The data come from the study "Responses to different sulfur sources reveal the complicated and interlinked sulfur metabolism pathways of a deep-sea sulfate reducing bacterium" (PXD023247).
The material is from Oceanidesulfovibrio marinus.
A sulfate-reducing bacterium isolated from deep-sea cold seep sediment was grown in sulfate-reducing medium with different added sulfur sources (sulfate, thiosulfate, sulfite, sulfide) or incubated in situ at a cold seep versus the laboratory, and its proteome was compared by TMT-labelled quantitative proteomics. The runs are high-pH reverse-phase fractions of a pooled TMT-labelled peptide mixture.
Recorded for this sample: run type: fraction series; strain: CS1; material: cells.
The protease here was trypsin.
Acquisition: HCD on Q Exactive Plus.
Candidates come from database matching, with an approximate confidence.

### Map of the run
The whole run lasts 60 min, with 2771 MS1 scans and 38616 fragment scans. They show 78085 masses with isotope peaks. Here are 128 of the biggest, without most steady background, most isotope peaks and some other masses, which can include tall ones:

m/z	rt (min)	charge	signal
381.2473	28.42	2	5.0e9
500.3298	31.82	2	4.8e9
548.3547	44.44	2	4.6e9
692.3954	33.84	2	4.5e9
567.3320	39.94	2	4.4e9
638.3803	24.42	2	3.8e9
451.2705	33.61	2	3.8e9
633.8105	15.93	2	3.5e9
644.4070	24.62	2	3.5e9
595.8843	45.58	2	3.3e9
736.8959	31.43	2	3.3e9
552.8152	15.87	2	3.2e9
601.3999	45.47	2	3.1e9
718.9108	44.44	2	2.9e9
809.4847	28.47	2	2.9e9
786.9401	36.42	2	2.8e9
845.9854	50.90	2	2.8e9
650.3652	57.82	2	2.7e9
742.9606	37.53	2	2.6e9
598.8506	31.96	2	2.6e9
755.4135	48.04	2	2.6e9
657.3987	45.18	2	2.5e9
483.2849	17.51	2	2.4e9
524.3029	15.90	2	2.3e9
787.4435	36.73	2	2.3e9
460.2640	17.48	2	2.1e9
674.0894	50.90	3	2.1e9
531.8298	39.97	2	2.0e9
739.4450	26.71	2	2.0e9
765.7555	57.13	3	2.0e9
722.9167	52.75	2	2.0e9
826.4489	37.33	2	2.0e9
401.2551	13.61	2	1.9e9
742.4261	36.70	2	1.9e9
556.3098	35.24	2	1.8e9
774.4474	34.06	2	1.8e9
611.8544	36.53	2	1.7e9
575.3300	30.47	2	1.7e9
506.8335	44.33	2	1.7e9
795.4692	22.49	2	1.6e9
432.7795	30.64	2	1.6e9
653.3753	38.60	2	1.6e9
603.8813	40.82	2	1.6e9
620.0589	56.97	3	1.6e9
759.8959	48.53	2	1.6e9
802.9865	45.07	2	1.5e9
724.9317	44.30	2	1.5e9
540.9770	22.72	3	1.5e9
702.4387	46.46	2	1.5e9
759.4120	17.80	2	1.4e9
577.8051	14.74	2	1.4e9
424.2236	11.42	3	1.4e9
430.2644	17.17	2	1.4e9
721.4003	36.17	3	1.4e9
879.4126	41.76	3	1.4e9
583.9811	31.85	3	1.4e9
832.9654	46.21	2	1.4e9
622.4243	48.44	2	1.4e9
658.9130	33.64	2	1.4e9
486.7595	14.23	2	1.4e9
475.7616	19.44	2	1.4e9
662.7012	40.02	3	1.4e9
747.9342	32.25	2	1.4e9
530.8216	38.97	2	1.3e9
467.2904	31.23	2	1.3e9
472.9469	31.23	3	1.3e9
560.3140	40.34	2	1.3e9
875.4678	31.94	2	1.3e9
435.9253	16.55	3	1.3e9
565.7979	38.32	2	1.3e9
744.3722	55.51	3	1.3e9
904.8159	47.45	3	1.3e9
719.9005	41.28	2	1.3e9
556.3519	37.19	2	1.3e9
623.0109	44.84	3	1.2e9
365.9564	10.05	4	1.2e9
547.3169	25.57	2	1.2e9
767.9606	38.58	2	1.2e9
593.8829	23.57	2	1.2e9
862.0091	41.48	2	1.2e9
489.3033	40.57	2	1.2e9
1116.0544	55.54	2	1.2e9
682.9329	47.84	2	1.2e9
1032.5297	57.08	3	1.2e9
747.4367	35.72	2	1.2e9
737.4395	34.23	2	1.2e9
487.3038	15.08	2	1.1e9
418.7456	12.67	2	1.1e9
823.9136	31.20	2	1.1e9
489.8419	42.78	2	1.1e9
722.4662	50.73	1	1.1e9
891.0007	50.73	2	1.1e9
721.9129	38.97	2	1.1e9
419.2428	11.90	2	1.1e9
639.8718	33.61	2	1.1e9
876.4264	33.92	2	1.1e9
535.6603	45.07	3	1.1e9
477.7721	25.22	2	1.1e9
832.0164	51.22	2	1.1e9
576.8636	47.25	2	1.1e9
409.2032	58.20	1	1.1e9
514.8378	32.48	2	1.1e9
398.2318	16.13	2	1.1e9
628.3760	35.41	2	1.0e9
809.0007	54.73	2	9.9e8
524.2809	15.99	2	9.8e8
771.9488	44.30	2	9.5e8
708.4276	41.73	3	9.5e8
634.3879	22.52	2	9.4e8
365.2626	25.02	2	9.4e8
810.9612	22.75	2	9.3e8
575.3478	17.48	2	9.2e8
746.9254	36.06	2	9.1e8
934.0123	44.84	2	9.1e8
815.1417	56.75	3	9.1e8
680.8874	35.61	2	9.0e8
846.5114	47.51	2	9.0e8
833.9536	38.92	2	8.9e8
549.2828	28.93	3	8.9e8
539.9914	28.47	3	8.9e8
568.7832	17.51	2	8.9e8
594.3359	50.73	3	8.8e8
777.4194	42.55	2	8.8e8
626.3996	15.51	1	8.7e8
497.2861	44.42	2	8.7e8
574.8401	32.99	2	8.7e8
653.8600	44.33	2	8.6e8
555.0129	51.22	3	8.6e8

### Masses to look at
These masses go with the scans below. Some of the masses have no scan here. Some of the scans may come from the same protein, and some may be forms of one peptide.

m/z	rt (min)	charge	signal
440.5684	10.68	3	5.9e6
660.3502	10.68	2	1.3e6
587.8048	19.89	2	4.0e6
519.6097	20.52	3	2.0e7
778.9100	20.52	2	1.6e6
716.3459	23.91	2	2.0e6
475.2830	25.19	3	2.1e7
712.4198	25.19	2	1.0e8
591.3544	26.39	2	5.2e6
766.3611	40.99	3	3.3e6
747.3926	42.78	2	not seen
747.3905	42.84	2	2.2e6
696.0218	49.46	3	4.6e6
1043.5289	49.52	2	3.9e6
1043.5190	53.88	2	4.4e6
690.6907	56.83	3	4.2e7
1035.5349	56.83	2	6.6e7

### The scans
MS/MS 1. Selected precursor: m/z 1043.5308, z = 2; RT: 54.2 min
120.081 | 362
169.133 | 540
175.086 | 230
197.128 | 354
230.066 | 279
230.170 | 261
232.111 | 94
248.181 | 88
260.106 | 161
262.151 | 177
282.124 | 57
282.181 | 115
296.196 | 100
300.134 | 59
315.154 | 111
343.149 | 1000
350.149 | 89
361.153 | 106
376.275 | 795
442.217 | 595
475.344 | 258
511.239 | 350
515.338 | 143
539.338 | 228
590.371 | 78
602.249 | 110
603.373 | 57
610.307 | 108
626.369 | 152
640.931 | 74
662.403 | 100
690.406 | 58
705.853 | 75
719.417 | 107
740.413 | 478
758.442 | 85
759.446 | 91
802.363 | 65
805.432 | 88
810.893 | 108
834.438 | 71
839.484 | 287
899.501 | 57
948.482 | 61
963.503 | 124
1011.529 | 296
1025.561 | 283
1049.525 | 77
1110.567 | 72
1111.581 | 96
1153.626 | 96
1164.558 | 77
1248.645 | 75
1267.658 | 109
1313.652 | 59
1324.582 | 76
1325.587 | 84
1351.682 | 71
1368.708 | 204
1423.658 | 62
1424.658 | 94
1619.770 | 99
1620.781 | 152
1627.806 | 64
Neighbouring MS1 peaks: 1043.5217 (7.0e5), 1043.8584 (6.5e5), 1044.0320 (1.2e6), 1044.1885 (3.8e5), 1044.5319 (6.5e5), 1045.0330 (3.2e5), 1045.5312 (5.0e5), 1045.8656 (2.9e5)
Fragment ions:
262.151 → y2
1424.658 → y13
515.338 → b3
662.403 → b4
759.446 → b5
1248.645 → b9
1011.529 → precursor-CH4SO(2+)
120.081 → imm(F)
230.170 → whole tag
Peptide candidates:
#1 (tmt)-TALFPM(ox)QDVFGLGSDSR (0.90)

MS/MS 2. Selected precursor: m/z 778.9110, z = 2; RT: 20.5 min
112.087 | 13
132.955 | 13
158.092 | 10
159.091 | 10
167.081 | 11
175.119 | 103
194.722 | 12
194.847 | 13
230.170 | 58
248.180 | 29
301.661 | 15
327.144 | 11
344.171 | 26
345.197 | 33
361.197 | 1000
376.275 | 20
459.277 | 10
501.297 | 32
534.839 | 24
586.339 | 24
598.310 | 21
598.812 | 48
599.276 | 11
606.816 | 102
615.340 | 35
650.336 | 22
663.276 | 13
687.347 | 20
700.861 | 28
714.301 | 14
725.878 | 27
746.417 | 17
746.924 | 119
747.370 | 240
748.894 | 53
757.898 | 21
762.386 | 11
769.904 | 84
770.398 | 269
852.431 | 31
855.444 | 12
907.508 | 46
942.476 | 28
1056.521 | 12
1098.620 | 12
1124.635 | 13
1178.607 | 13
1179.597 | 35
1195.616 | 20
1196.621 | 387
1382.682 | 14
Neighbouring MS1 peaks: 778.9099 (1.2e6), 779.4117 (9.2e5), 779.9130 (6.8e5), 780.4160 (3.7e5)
Fragment ions:
175.119 → y1
361.197 → y2
942.476 → y8
1056.521 → y9
606.816 → y10(2+)
345.197 → b1
501.297 → b2
615.340 → b3
1196.621 → b9
598.812 → b9(2+)
158.092 → y1-NH3
344.171 → y2-NH3
598.310 → b3-NH3
1178.607 → b9-H2O
1179.597 → b9-NH3
769.904 → precursor-H2O(2+)
770.398 → precursor-NH3(2+)
112.087 → imm(R-NH3)
159.091 → imm(W)
230.170 → whole tag
Peptide candidates:
#1 (tmt)-DRNPGALQDWR (0.98)

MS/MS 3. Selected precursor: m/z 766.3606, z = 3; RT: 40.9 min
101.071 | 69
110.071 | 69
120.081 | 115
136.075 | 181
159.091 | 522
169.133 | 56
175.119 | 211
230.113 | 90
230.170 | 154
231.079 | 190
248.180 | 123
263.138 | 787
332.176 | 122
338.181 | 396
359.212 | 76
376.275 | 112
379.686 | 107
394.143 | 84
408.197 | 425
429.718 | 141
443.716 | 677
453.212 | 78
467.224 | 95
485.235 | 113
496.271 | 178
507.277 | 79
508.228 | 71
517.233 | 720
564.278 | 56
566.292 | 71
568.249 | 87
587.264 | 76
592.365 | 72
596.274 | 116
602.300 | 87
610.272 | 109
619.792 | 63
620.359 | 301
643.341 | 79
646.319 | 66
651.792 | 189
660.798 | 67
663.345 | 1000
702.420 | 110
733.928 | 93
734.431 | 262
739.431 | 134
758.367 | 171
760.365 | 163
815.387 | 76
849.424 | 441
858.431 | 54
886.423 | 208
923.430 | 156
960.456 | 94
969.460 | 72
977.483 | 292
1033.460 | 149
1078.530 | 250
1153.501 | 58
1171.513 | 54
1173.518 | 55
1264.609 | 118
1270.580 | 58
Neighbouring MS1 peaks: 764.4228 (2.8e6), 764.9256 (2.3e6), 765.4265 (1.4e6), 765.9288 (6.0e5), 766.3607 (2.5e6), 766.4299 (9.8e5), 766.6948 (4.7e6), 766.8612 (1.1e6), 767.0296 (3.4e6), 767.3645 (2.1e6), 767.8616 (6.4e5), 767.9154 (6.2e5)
Fragment ions:
175.119 → y1
338.181 → y2
467.224 → y3
566.292 → y4
663.345 → y5
332.176 → y5(2+)
849.424 → y6
977.483 → y7
1078.530 → y8
1264.609 → y9
359.212 → b1
496.271 → b2
643.341 → b3
758.367 → b4
379.686 → b4(2+)
815.387 → b5
408.197 → b5(2+)
886.423 → b6
443.716 → b6(2+)
1033.460 → b7
517.233 → b7(2+)
610.272 → b8(2+)
660.798 → b9(2+)
646.319 → y5-NH3
960.456 → y7-NH3
969.460 → b7-CH4SO
508.228 → b7-H2O(2+)
651.792 → b9-H2O(2+)
858.431 → a6
230.113 → int TQ
101.071 → imm(Q)
110.071 → imm(H)
120.081 → imm(F)
136.075 → imm(Y)
159.091 → imm(W)
230.170 → whole tag
Peptide candidates:
#1 (tmt)-EHFDGAM(ox)WTQWPVEYR (0.99)

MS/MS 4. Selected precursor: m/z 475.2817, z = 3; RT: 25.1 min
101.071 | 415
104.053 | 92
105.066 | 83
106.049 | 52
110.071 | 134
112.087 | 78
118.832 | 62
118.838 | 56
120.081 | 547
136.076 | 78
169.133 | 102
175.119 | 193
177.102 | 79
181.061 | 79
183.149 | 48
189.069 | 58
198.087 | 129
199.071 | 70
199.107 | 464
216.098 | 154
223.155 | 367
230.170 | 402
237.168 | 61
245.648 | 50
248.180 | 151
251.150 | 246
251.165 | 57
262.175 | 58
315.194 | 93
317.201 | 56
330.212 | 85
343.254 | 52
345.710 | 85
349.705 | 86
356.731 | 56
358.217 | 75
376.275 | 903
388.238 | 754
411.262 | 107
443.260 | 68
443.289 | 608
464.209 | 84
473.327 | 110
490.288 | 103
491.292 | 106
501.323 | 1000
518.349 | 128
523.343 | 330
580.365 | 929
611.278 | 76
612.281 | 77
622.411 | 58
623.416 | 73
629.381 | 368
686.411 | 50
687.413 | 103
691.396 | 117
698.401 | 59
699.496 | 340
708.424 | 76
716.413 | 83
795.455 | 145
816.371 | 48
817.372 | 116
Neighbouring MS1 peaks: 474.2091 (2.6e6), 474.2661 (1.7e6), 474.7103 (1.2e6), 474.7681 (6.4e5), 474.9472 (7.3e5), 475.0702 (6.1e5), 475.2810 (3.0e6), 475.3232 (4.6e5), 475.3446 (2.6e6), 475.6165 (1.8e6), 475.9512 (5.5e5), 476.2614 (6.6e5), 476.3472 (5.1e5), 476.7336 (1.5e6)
Fragment ions:
376.275 → y1
523.343 → y2
262.175 → y2(2+)
580.365 → y3
708.424 → y4
795.455 → y5
317.201 → b1
388.238 → b2
501.323 → b3
629.381 → b4
716.413 → b5
691.396 → y4-NH3
698.401 → b5-H2O
473.327 → a3
198.087 → int QS-H2O
216.098 → int QS
101.071 → imm(Q)
120.081 → imm(F)
230.170 → whole tag
Peptide candidates:
#1 (tmt)-SAIQSQGFK(tmt) (0.99)

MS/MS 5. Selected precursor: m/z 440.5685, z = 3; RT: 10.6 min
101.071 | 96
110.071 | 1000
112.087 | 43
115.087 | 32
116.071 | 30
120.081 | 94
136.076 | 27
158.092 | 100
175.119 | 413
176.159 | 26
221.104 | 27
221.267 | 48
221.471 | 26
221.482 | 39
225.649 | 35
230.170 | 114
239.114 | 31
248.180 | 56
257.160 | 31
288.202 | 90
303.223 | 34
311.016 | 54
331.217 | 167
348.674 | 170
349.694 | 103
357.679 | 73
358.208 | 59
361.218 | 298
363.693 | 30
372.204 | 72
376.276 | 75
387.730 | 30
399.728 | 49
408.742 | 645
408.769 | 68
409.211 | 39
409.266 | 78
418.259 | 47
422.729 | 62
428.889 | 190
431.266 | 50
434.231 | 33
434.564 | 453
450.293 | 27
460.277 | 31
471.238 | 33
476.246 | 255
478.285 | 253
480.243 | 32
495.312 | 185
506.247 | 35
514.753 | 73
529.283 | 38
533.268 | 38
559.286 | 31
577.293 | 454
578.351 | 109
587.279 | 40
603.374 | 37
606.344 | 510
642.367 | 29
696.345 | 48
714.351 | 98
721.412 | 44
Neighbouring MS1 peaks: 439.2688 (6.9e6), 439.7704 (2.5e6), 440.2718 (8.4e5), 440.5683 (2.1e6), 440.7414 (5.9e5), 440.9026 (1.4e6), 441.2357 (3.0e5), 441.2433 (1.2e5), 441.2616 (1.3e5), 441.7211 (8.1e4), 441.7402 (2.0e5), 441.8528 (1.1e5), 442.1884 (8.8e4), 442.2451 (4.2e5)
Fragment ions:
175.119 → y1
361.218 → y3
476.246 → y4
577.293 → y5
714.351 → y6
357.679 → y6(2+)
331.217 → b1
478.285 → b2
606.344 → b3
372.204 → b4(2+)
422.729 → b5(2+)
480.243 → b6(2+)
158.092 → y1-NH3
257.160 → y2-NH3
559.286 → y5-H2O
696.345 → y6-H2O
348.674 → y6-H2O(2+)
460.277 → b2-H2O
363.693 → b4-NH3(2+)
471.238 → b6-H2O(2+)
514.753 → b7-H2O(2+)
303.223 → a1
450.293 → a2
578.351 → a3
434.564 → precursor-H2O(3+)
221.104 → int HT-H2O
239.114 → int HT
101.071 → imm(Q)
110.071 → imm(H)
112.087 → imm(R-NH3)
120.081 → imm(F)
230.170 → whole tag
Peptide candidates:
#1 (tmt)-TFQHTDSVR (0.99)

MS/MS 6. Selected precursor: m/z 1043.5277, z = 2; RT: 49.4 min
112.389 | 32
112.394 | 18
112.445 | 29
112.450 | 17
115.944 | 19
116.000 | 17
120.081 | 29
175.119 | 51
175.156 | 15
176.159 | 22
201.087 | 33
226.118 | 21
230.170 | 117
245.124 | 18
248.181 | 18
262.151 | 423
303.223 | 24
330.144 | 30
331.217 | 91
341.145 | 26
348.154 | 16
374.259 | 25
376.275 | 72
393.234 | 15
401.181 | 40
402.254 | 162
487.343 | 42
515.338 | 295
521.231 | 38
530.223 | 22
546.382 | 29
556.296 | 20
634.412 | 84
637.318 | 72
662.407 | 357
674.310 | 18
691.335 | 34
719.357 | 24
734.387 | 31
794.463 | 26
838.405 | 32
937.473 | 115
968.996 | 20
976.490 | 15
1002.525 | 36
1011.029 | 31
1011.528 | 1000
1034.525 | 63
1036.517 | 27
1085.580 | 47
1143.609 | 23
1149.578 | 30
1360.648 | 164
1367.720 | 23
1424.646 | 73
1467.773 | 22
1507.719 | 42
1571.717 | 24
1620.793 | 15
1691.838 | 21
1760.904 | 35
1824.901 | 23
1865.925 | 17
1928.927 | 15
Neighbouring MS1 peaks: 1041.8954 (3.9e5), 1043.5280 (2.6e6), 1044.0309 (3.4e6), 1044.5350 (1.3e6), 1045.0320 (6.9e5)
The same precursor as scan 1, but 5 min earlier. Recurring here: scan 1's b3, b4, y2 and y13.
Fragment ions:
175.119 → y1
262.151 → y2
521.231 → y5
691.335 → y7
838.405 → y8
937.473 → y9
1424.646 → y13
1571.717 → y14
331.217 → b1
402.254 → b2
515.338 → b3
662.407 → b4
1149.578 → b8
1824.901 → b15
245.124 → y2-NH3
674.310 → y7-NH3
1360.648 → y13-CH4SO
1507.719 → y14-CH4SO
1620.793 → y15-CH4SO
1691.838 → y16-CH4SO
1085.580 → b8-CH4SO
1760.904 → b15-CH4SO
303.223 → a1
374.259 → a2
487.343 → a3
634.412 → a4
1011.528 → precursor-CH4SO(2+)
1034.525 → precursor-H2O(2+)
120.081 → imm(F)
230.170 → whole tag
Peptide candidates:
#1 (tmt)-TALFPM(ox)QDVFGLGSDSR (0.99)

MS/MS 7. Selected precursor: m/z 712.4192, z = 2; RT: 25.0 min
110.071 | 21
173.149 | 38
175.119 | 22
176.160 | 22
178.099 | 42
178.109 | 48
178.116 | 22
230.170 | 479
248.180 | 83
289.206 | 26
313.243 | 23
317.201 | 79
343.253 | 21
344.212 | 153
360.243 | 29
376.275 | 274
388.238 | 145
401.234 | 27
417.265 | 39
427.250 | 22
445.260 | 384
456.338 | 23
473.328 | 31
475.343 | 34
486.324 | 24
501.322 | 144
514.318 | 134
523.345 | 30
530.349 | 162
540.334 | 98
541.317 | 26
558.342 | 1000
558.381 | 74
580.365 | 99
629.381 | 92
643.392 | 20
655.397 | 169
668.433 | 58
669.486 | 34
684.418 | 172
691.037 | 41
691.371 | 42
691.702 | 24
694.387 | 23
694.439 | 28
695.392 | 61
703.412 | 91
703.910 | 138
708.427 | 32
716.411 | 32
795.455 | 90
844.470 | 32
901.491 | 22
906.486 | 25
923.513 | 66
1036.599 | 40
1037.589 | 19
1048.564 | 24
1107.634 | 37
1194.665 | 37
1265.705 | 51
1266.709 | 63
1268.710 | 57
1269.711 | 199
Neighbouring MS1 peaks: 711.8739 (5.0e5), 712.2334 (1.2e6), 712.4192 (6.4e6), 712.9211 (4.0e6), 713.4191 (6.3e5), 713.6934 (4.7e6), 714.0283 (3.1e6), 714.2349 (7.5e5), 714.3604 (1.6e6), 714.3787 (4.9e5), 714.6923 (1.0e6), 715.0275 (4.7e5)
Same neutral mass as scan 4, at another charge and at about the same time. Shared peaks include that scan's b3, b4, b5, y1, y2, y3, y4 and y5.
Fragment ions:
376.275 → y1
523.345 → y2
580.365 → y3
708.427 → y4
795.455 → y5
923.513 → y6
1036.599 → y7
1107.634 → y8
317.201 → b1
388.238 → b2
501.322 → b3
629.381 → b4
716.411 → b5
844.470 → b6
901.491 → b7
1048.564 → b8
906.486 → y6-NH3
289.206 → a1
360.243 → a2
473.328 → a3
703.412 → precursor-H2O(2+)
703.910 → precursor-NH3(2+)
230.170 → whole tag
Peptide candidates:
#1 (tmt)-SAIQSQGFK(tmt) (0.99)

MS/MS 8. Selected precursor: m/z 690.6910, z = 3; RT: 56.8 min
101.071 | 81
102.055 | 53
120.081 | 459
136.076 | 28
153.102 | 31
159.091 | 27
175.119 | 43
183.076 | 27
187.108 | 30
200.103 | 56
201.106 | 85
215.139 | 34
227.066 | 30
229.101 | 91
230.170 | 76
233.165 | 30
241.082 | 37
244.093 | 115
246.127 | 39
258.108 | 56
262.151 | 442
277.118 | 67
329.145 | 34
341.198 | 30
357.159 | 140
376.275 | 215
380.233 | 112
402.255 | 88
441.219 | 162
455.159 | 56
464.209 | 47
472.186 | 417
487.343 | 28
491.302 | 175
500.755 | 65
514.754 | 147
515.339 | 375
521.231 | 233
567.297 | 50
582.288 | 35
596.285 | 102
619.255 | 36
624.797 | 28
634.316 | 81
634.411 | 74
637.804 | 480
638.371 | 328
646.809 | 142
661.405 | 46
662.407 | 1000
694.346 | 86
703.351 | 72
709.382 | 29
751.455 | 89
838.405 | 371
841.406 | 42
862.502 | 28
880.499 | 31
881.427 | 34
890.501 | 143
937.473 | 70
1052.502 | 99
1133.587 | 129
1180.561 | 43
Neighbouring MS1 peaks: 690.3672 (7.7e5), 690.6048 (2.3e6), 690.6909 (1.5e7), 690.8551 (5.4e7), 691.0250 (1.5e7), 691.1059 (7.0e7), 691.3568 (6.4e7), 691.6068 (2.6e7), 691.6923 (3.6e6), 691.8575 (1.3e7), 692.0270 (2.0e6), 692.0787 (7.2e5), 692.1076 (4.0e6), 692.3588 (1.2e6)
Against scan 6, this peptide measures about 15.99 Da lighter. Shared peaks include that scan's b2, b3, b4, y1, y2, y5, y8 and y9. Moved by the same mass: that scan's b8 to 1133.587.
Fragment ions:
175.119 → y1
262.151 → y2
464.209 → y4
521.231 → y5
634.316 → y6
838.405 → y8
937.473 → y9
1052.502 → y10
1180.561 → y11
402.255 → b2
515.339 → b3
662.407 → b4
890.501 → b6
1133.587 → b8
487.343 → a3
634.411 → a4
862.502 → a6
201.106 → int PM-CO
229.101 → int PM
244.093 → int QD
357.159 → int PMQ
472.186 → int PMQD
101.071 → imm(Q)
120.081 → imm(F)
230.170 → whole tag
Peptide candidates:
#1 (tmt)-TALFPMQDVFGLGSDSR (0.99)
Probable second peptide in the scan: (tmt)-DHAGVGDFYTLFEAQEIFDK(tmt), charge 4, m/z 690.86; its peaks: y1 376.275, y2 491.302, y3 638.371, b5 709.382, y4 751.455, y5 880.499, b7 881.427

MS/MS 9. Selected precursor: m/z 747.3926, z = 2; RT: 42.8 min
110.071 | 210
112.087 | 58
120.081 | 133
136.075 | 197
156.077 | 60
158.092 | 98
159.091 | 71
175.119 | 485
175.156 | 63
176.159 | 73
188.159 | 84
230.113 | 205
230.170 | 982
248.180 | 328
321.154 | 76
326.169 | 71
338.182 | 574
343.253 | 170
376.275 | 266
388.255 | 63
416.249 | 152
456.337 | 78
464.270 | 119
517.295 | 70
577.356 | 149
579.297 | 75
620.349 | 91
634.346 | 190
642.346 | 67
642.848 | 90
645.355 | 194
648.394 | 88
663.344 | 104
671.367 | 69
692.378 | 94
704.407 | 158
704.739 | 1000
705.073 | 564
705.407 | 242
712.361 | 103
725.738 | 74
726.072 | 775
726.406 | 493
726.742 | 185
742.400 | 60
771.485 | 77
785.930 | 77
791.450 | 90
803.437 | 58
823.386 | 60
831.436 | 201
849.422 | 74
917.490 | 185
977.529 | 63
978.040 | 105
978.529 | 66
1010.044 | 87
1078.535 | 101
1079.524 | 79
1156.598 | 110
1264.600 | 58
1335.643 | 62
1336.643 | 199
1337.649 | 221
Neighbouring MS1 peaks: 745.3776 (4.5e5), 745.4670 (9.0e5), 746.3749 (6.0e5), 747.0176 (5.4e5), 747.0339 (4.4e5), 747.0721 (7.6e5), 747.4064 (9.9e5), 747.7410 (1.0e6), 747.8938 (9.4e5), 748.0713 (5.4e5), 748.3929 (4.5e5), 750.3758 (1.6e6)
Compared with scan 3, this peptide measures about 803.29 Da lighter. The peaks in common include that scan's y1, y2, y5, y6 and y8.
Fragment ions:
175.119 → y1
338.182 → y2
663.344 → y5
849.422 → y6
1078.535 → y8
416.249 → b1
517.295 → b2
645.355 → b3
831.436 → b4
1156.598 → b7
158.092 → y1-NH3
321.154 → y2-NH3
388.255 → a1
803.437 → a4
326.169 → int PVE
112.087 → imm(R-NH3)
136.075 → imm(Y)
159.091 → imm(W)
230.170 → whole tag
Peptide candidates:
#1 (tmt)-WTQWPVEYR (0.99)

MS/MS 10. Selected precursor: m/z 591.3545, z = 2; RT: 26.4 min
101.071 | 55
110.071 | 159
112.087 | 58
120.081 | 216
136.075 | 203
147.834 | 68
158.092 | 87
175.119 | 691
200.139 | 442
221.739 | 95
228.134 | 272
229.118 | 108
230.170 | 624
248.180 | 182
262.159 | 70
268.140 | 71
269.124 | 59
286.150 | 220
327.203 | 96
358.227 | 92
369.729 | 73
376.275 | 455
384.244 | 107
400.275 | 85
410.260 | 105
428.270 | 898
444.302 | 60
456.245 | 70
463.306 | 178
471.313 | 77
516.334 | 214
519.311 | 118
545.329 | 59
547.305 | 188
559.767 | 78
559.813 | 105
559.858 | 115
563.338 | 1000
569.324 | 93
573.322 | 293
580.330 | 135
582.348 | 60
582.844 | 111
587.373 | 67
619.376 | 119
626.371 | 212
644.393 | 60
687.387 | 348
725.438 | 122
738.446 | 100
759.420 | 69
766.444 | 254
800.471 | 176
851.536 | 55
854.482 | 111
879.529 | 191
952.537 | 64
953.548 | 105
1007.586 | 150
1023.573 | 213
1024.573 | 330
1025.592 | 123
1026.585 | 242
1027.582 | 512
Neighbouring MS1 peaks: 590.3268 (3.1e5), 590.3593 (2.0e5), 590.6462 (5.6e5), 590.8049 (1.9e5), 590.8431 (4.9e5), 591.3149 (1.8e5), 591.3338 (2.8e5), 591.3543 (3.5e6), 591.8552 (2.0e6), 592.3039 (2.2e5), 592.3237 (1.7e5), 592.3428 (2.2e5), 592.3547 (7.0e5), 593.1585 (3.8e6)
Fragment ions:
175.119 → y1
619.376 → b4
766.444 → b5
879.529 → b6
1007.586 → b7
158.092 → y1-NH3
286.150 → y2-NH3
545.329 → b3-NH3
738.446 → a5
851.536 → a6
582.348 → precursor-H2O(2+)
582.844 → precursor-NH3(2+)
101.071 → imm(Q)
112.087 → imm(R-NH3)
120.081 → imm(F)
230.170 → whole tag
Peptide candidates:
#1 K(tmt)GFGFIQR (0.40)
#2 (tmt)-KGFGFIQR (0.15)
The doubt is over which residue is modified.

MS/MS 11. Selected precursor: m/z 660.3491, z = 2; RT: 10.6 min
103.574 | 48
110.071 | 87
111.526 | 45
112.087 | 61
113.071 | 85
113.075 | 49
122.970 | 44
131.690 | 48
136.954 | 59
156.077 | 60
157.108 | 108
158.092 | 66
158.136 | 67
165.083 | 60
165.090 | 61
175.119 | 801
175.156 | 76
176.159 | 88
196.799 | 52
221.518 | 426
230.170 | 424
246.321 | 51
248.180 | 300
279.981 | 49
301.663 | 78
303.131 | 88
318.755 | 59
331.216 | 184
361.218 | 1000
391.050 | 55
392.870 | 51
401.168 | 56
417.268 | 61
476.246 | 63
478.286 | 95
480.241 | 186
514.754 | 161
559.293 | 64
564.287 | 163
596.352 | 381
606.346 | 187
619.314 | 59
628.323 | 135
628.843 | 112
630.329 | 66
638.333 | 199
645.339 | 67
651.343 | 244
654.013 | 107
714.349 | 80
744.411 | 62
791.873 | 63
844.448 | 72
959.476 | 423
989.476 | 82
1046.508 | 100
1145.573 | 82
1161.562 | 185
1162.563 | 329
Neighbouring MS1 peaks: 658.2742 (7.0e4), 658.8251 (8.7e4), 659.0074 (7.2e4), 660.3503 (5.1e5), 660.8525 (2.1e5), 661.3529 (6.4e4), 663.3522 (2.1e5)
Same neutral mass as scan 5, at another charge and at about the same time. The peaks in common include that scan's b1, b2, b3, b6(2+), y1, y3, y4 and y6.
Fragment ions:
175.119 → y1
361.218 → y3
476.246 → y4
714.349 → y6
989.476 → y8
331.216 → b1
478.286 → b2
606.346 → b3
844.448 → b5
959.476 → b6
480.241 → b6(2+)
1046.508 → b7
1145.573 → b8
157.108 → y1-H2O
158.092 → y1-NH3
514.754 → b7-H2O(2+)
564.287 → b8-H2O(2+)
651.343 → precursor-H2O(2+)
110.071 → imm(H)
112.087 → imm(R-NH3)
230.170 → whole tag
Peptide candidates:
#1 (tmt)-TFQHTDSVR (0.99)

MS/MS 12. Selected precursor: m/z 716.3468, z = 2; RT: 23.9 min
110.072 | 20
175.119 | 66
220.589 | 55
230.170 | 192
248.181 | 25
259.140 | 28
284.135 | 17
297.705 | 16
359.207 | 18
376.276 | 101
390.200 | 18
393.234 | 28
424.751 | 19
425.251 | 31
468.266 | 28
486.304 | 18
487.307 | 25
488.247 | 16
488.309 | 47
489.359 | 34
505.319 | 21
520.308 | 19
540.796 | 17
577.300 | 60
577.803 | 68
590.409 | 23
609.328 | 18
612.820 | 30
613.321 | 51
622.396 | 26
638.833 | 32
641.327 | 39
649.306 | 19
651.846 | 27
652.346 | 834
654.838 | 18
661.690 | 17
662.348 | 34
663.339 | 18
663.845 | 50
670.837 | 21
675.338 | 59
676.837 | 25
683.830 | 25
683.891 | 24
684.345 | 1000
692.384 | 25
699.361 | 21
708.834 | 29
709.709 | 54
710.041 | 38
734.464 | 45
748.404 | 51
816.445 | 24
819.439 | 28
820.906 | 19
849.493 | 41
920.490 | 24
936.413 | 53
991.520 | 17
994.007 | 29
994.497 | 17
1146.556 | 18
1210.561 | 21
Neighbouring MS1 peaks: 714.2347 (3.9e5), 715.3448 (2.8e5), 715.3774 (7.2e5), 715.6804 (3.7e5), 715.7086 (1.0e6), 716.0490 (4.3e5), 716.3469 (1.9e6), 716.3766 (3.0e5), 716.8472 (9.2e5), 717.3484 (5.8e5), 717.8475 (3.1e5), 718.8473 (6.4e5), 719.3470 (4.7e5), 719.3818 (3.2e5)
Fragment ions:
175.119 → y1
259.140 → y2-NH3
359.207 → y3-CH4SO
488.247 → y4-CH4SO
816.445 → b6-CH4SO
684.345 → precursor-CH4SO(2+)
230.170 → whole tag
Peptide candidates:
#1 (tmt)-GM(ox)GFLEEM(ox)TR (0.60)

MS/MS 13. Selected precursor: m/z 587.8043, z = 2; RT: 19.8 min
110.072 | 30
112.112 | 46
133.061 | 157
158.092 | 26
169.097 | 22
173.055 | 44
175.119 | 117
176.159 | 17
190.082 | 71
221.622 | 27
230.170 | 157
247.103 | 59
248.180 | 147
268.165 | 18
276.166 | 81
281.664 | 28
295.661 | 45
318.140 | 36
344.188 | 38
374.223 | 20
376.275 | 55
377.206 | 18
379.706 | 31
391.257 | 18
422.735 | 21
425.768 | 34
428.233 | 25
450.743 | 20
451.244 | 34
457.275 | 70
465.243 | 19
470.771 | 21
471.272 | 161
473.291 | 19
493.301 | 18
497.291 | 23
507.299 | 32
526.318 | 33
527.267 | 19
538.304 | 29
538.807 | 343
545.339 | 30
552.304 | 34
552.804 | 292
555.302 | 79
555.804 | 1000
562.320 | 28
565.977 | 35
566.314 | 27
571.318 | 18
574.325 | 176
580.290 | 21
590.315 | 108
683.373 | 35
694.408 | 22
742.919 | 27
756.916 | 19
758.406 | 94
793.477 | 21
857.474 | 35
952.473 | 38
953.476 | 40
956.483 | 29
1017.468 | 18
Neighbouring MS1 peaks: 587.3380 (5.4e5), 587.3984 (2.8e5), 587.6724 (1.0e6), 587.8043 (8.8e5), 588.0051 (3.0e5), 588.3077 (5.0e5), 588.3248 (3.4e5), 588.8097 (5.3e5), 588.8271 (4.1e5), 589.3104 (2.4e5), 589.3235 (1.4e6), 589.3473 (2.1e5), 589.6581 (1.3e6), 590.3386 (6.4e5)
Fragment ions:
133.061 → y1
190.082 → y2
247.103 → y3
318.140 → y4
377.206 → b1
590.315 → b3
758.406 → b5
857.474 → b6
173.055 → y2-NH3
526.318 → b3-CH4SO
694.408 → b5-CH4SO
793.477 → b6-CH4SO
562.320 → a3
555.804 → precursor-CH4SO(2+)
230.170 → whole tag
Peptide candidates:
#1 (tmt)-M(ox)NVPAVAGGN (0.80)

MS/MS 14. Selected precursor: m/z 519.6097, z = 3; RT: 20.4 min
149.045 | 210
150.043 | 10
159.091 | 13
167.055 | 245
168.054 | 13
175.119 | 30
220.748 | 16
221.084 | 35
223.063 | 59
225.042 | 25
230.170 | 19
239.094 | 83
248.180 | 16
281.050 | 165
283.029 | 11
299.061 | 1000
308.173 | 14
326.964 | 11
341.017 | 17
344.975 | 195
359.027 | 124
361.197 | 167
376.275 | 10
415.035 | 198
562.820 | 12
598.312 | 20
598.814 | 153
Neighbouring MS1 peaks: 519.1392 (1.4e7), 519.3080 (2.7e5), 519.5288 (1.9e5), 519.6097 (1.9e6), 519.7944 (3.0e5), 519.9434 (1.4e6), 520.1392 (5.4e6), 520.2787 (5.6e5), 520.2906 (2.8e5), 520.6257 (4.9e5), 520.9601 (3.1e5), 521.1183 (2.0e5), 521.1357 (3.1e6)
The same neutral mass as scan 2, at another charge and at about the same time. Shared peaks include scan 2's b9(2+), y1 and y2.
Fragment ions:
175.119 → y1
361.197 → y2
308.173 → b3(2+)
598.814 → b9(2+)
598.312 → b3-NH3
159.091 → imm(W)
230.170 → whole tag
Peptide candidates:
#1 (tmt)-DRNPGALQDWR (0.90)

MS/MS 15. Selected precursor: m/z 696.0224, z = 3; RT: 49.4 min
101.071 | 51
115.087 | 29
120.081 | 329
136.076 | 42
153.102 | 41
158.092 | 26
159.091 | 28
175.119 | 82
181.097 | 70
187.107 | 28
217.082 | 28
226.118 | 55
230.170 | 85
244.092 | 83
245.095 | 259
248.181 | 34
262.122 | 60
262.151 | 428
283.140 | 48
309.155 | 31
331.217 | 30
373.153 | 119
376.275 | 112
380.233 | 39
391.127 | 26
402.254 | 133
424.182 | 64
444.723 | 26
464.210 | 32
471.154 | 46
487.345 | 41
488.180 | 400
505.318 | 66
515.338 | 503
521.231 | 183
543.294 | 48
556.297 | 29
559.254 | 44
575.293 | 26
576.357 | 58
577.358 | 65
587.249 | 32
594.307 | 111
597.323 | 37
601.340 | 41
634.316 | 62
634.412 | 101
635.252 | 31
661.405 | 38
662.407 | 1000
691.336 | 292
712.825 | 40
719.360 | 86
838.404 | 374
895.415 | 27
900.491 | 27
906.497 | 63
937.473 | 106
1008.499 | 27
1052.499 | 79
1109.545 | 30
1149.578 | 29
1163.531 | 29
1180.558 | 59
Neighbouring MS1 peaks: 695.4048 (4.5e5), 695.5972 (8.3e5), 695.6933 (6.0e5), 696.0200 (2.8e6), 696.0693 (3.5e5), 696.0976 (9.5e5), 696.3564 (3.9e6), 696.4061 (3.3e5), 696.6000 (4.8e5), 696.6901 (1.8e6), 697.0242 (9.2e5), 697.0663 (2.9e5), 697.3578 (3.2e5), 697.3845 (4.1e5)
Same neutral mass as scan 1, in a different charge state, but 5 min earlier. Shared peaks include that scan's b3, b4 and y2.
Fragment ions:
175.119 → y1
262.151 → y2
464.210 → y4
521.231 → y5
634.316 → y6
691.336 → y7
838.404 → y8
937.473 → y9
1052.499 → y10
1180.558 → y11
712.825 → y13(2+)
331.217 → b1
402.254 → b2
515.338 → b3
662.407 → b4
906.497 → b6
1149.578 → b8
158.092 → y1-NH3
1163.531 → y11-NH3
487.345 → a3
634.412 → a4
244.092 → int QD
245.095 → int PM(ox)
373.153 → int PM(ox)Q
391.127 → int M(ox)QD
488.180 → int PM(ox)QD
587.249 → int PM(ox)QDV
101.071 → imm(Q)
120.081 → imm(F)
230.170 → whole tag
Peptide candidates:
#1 (tmt)-TALFPM(ox)QDVFGLGSDSR (0.99)

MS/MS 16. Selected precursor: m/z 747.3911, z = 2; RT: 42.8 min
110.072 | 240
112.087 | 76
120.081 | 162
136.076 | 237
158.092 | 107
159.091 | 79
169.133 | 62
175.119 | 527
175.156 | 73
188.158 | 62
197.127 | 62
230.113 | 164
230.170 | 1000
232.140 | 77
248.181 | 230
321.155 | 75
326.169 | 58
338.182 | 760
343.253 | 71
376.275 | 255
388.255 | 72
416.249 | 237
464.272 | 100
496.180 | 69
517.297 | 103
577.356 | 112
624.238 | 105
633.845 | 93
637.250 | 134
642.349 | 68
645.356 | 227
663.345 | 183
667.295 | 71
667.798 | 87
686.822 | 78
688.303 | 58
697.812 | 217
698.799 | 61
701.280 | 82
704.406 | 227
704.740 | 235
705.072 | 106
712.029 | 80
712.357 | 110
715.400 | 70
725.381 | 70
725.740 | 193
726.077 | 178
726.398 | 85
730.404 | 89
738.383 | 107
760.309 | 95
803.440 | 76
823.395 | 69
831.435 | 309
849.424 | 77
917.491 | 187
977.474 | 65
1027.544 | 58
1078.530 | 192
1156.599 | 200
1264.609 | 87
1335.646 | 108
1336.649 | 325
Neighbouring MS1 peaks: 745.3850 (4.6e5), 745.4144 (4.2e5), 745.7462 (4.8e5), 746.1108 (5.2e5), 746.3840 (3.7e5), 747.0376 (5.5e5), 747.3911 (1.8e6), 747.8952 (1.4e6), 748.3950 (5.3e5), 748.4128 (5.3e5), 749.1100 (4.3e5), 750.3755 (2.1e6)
The same precursor as scan 9 and at about the same time. Recurring here: that scan's b3, b4, b7, y1, y2, y5, y6 and y8.
Fragment ions:
175.119 → y1
338.182 → y2
663.345 → y5
849.424 → y6
977.474 → y7
1078.530 → y8
416.249 → b1
517.297 → b2
645.356 → b3
831.435 → b4
1156.599 → b7
158.092 → y1-NH3
321.155 → y2-NH3
388.255 → a1
803.440 → a4
738.383 → precursor-H2O(2+)
326.169 → int PVE
112.087 → imm(R-NH3)
136.076 → imm(Y)
159.091 → imm(W)
230.170 → whole tag
Peptide candidates:
#1 (tmt)-WTQWPVEYR (0.99)

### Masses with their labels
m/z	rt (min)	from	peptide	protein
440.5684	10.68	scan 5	(tmt)-TFQHTDSVR	malQ
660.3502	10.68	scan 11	(tmt)-TFQHTDSVR	malQ
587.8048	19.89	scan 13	(tmt)-M(ox)NVPAVAGGN (uncertain)	malQ, if the peptide is right
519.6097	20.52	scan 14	(tmt)-DRNPGALQDWR	malQ
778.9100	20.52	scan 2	(tmt)-DRNPGALQDWR	malQ
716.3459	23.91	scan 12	(tmt)-GM(ox)GFLEEM(ox)TR (uncertain)	malQ, if the peptide is right
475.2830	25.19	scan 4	(tmt)-SAIQSQGFK(tmt)	Cold-shock protein (A0A6P1ZIP8)
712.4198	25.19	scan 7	(tmt)-SAIQSQGFK(tmt)	Cold-shock protein (A0A6P1ZIP8)
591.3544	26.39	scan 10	K(tmt)GFGFIQR (only a guess)	Cold-shock protein (A0A6P1ZIP8), if the peptide is right
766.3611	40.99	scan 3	(tmt)-EHFDGAM(ox)WTQWPVEYR	malQ
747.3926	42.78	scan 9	(tmt)-WTQWPVEYR	malQ
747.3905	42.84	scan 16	(tmt)-WTQWPVEYR	malQ
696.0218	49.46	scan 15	(tmt)-TALFPM(ox)QDVFGLGSDSR	malQ
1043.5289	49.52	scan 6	(tmt)-TALFPM(ox)QDVFGLGSDSR	malQ
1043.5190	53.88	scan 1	(tmt)-TALFPM(ox)QDVFGLGSDSR	malQ
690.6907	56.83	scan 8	(tmt)-TALFPMQDVFGLGSDSR	malQ
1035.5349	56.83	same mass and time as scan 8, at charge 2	(tmt)-TALFPMQDVFGLGSDSR	malQ

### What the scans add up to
- Scans 1, 2, 3, 5, 6, 8, 9, 11, 14, 15 and 16: 5 peptides of 4-alpha-glucanotransferase (malQ, A0ABX6NGN0). These scans cover residues 152-178, 286-294 and 445-461 of its 504 residues. Scans 12 and 13 may belong here too.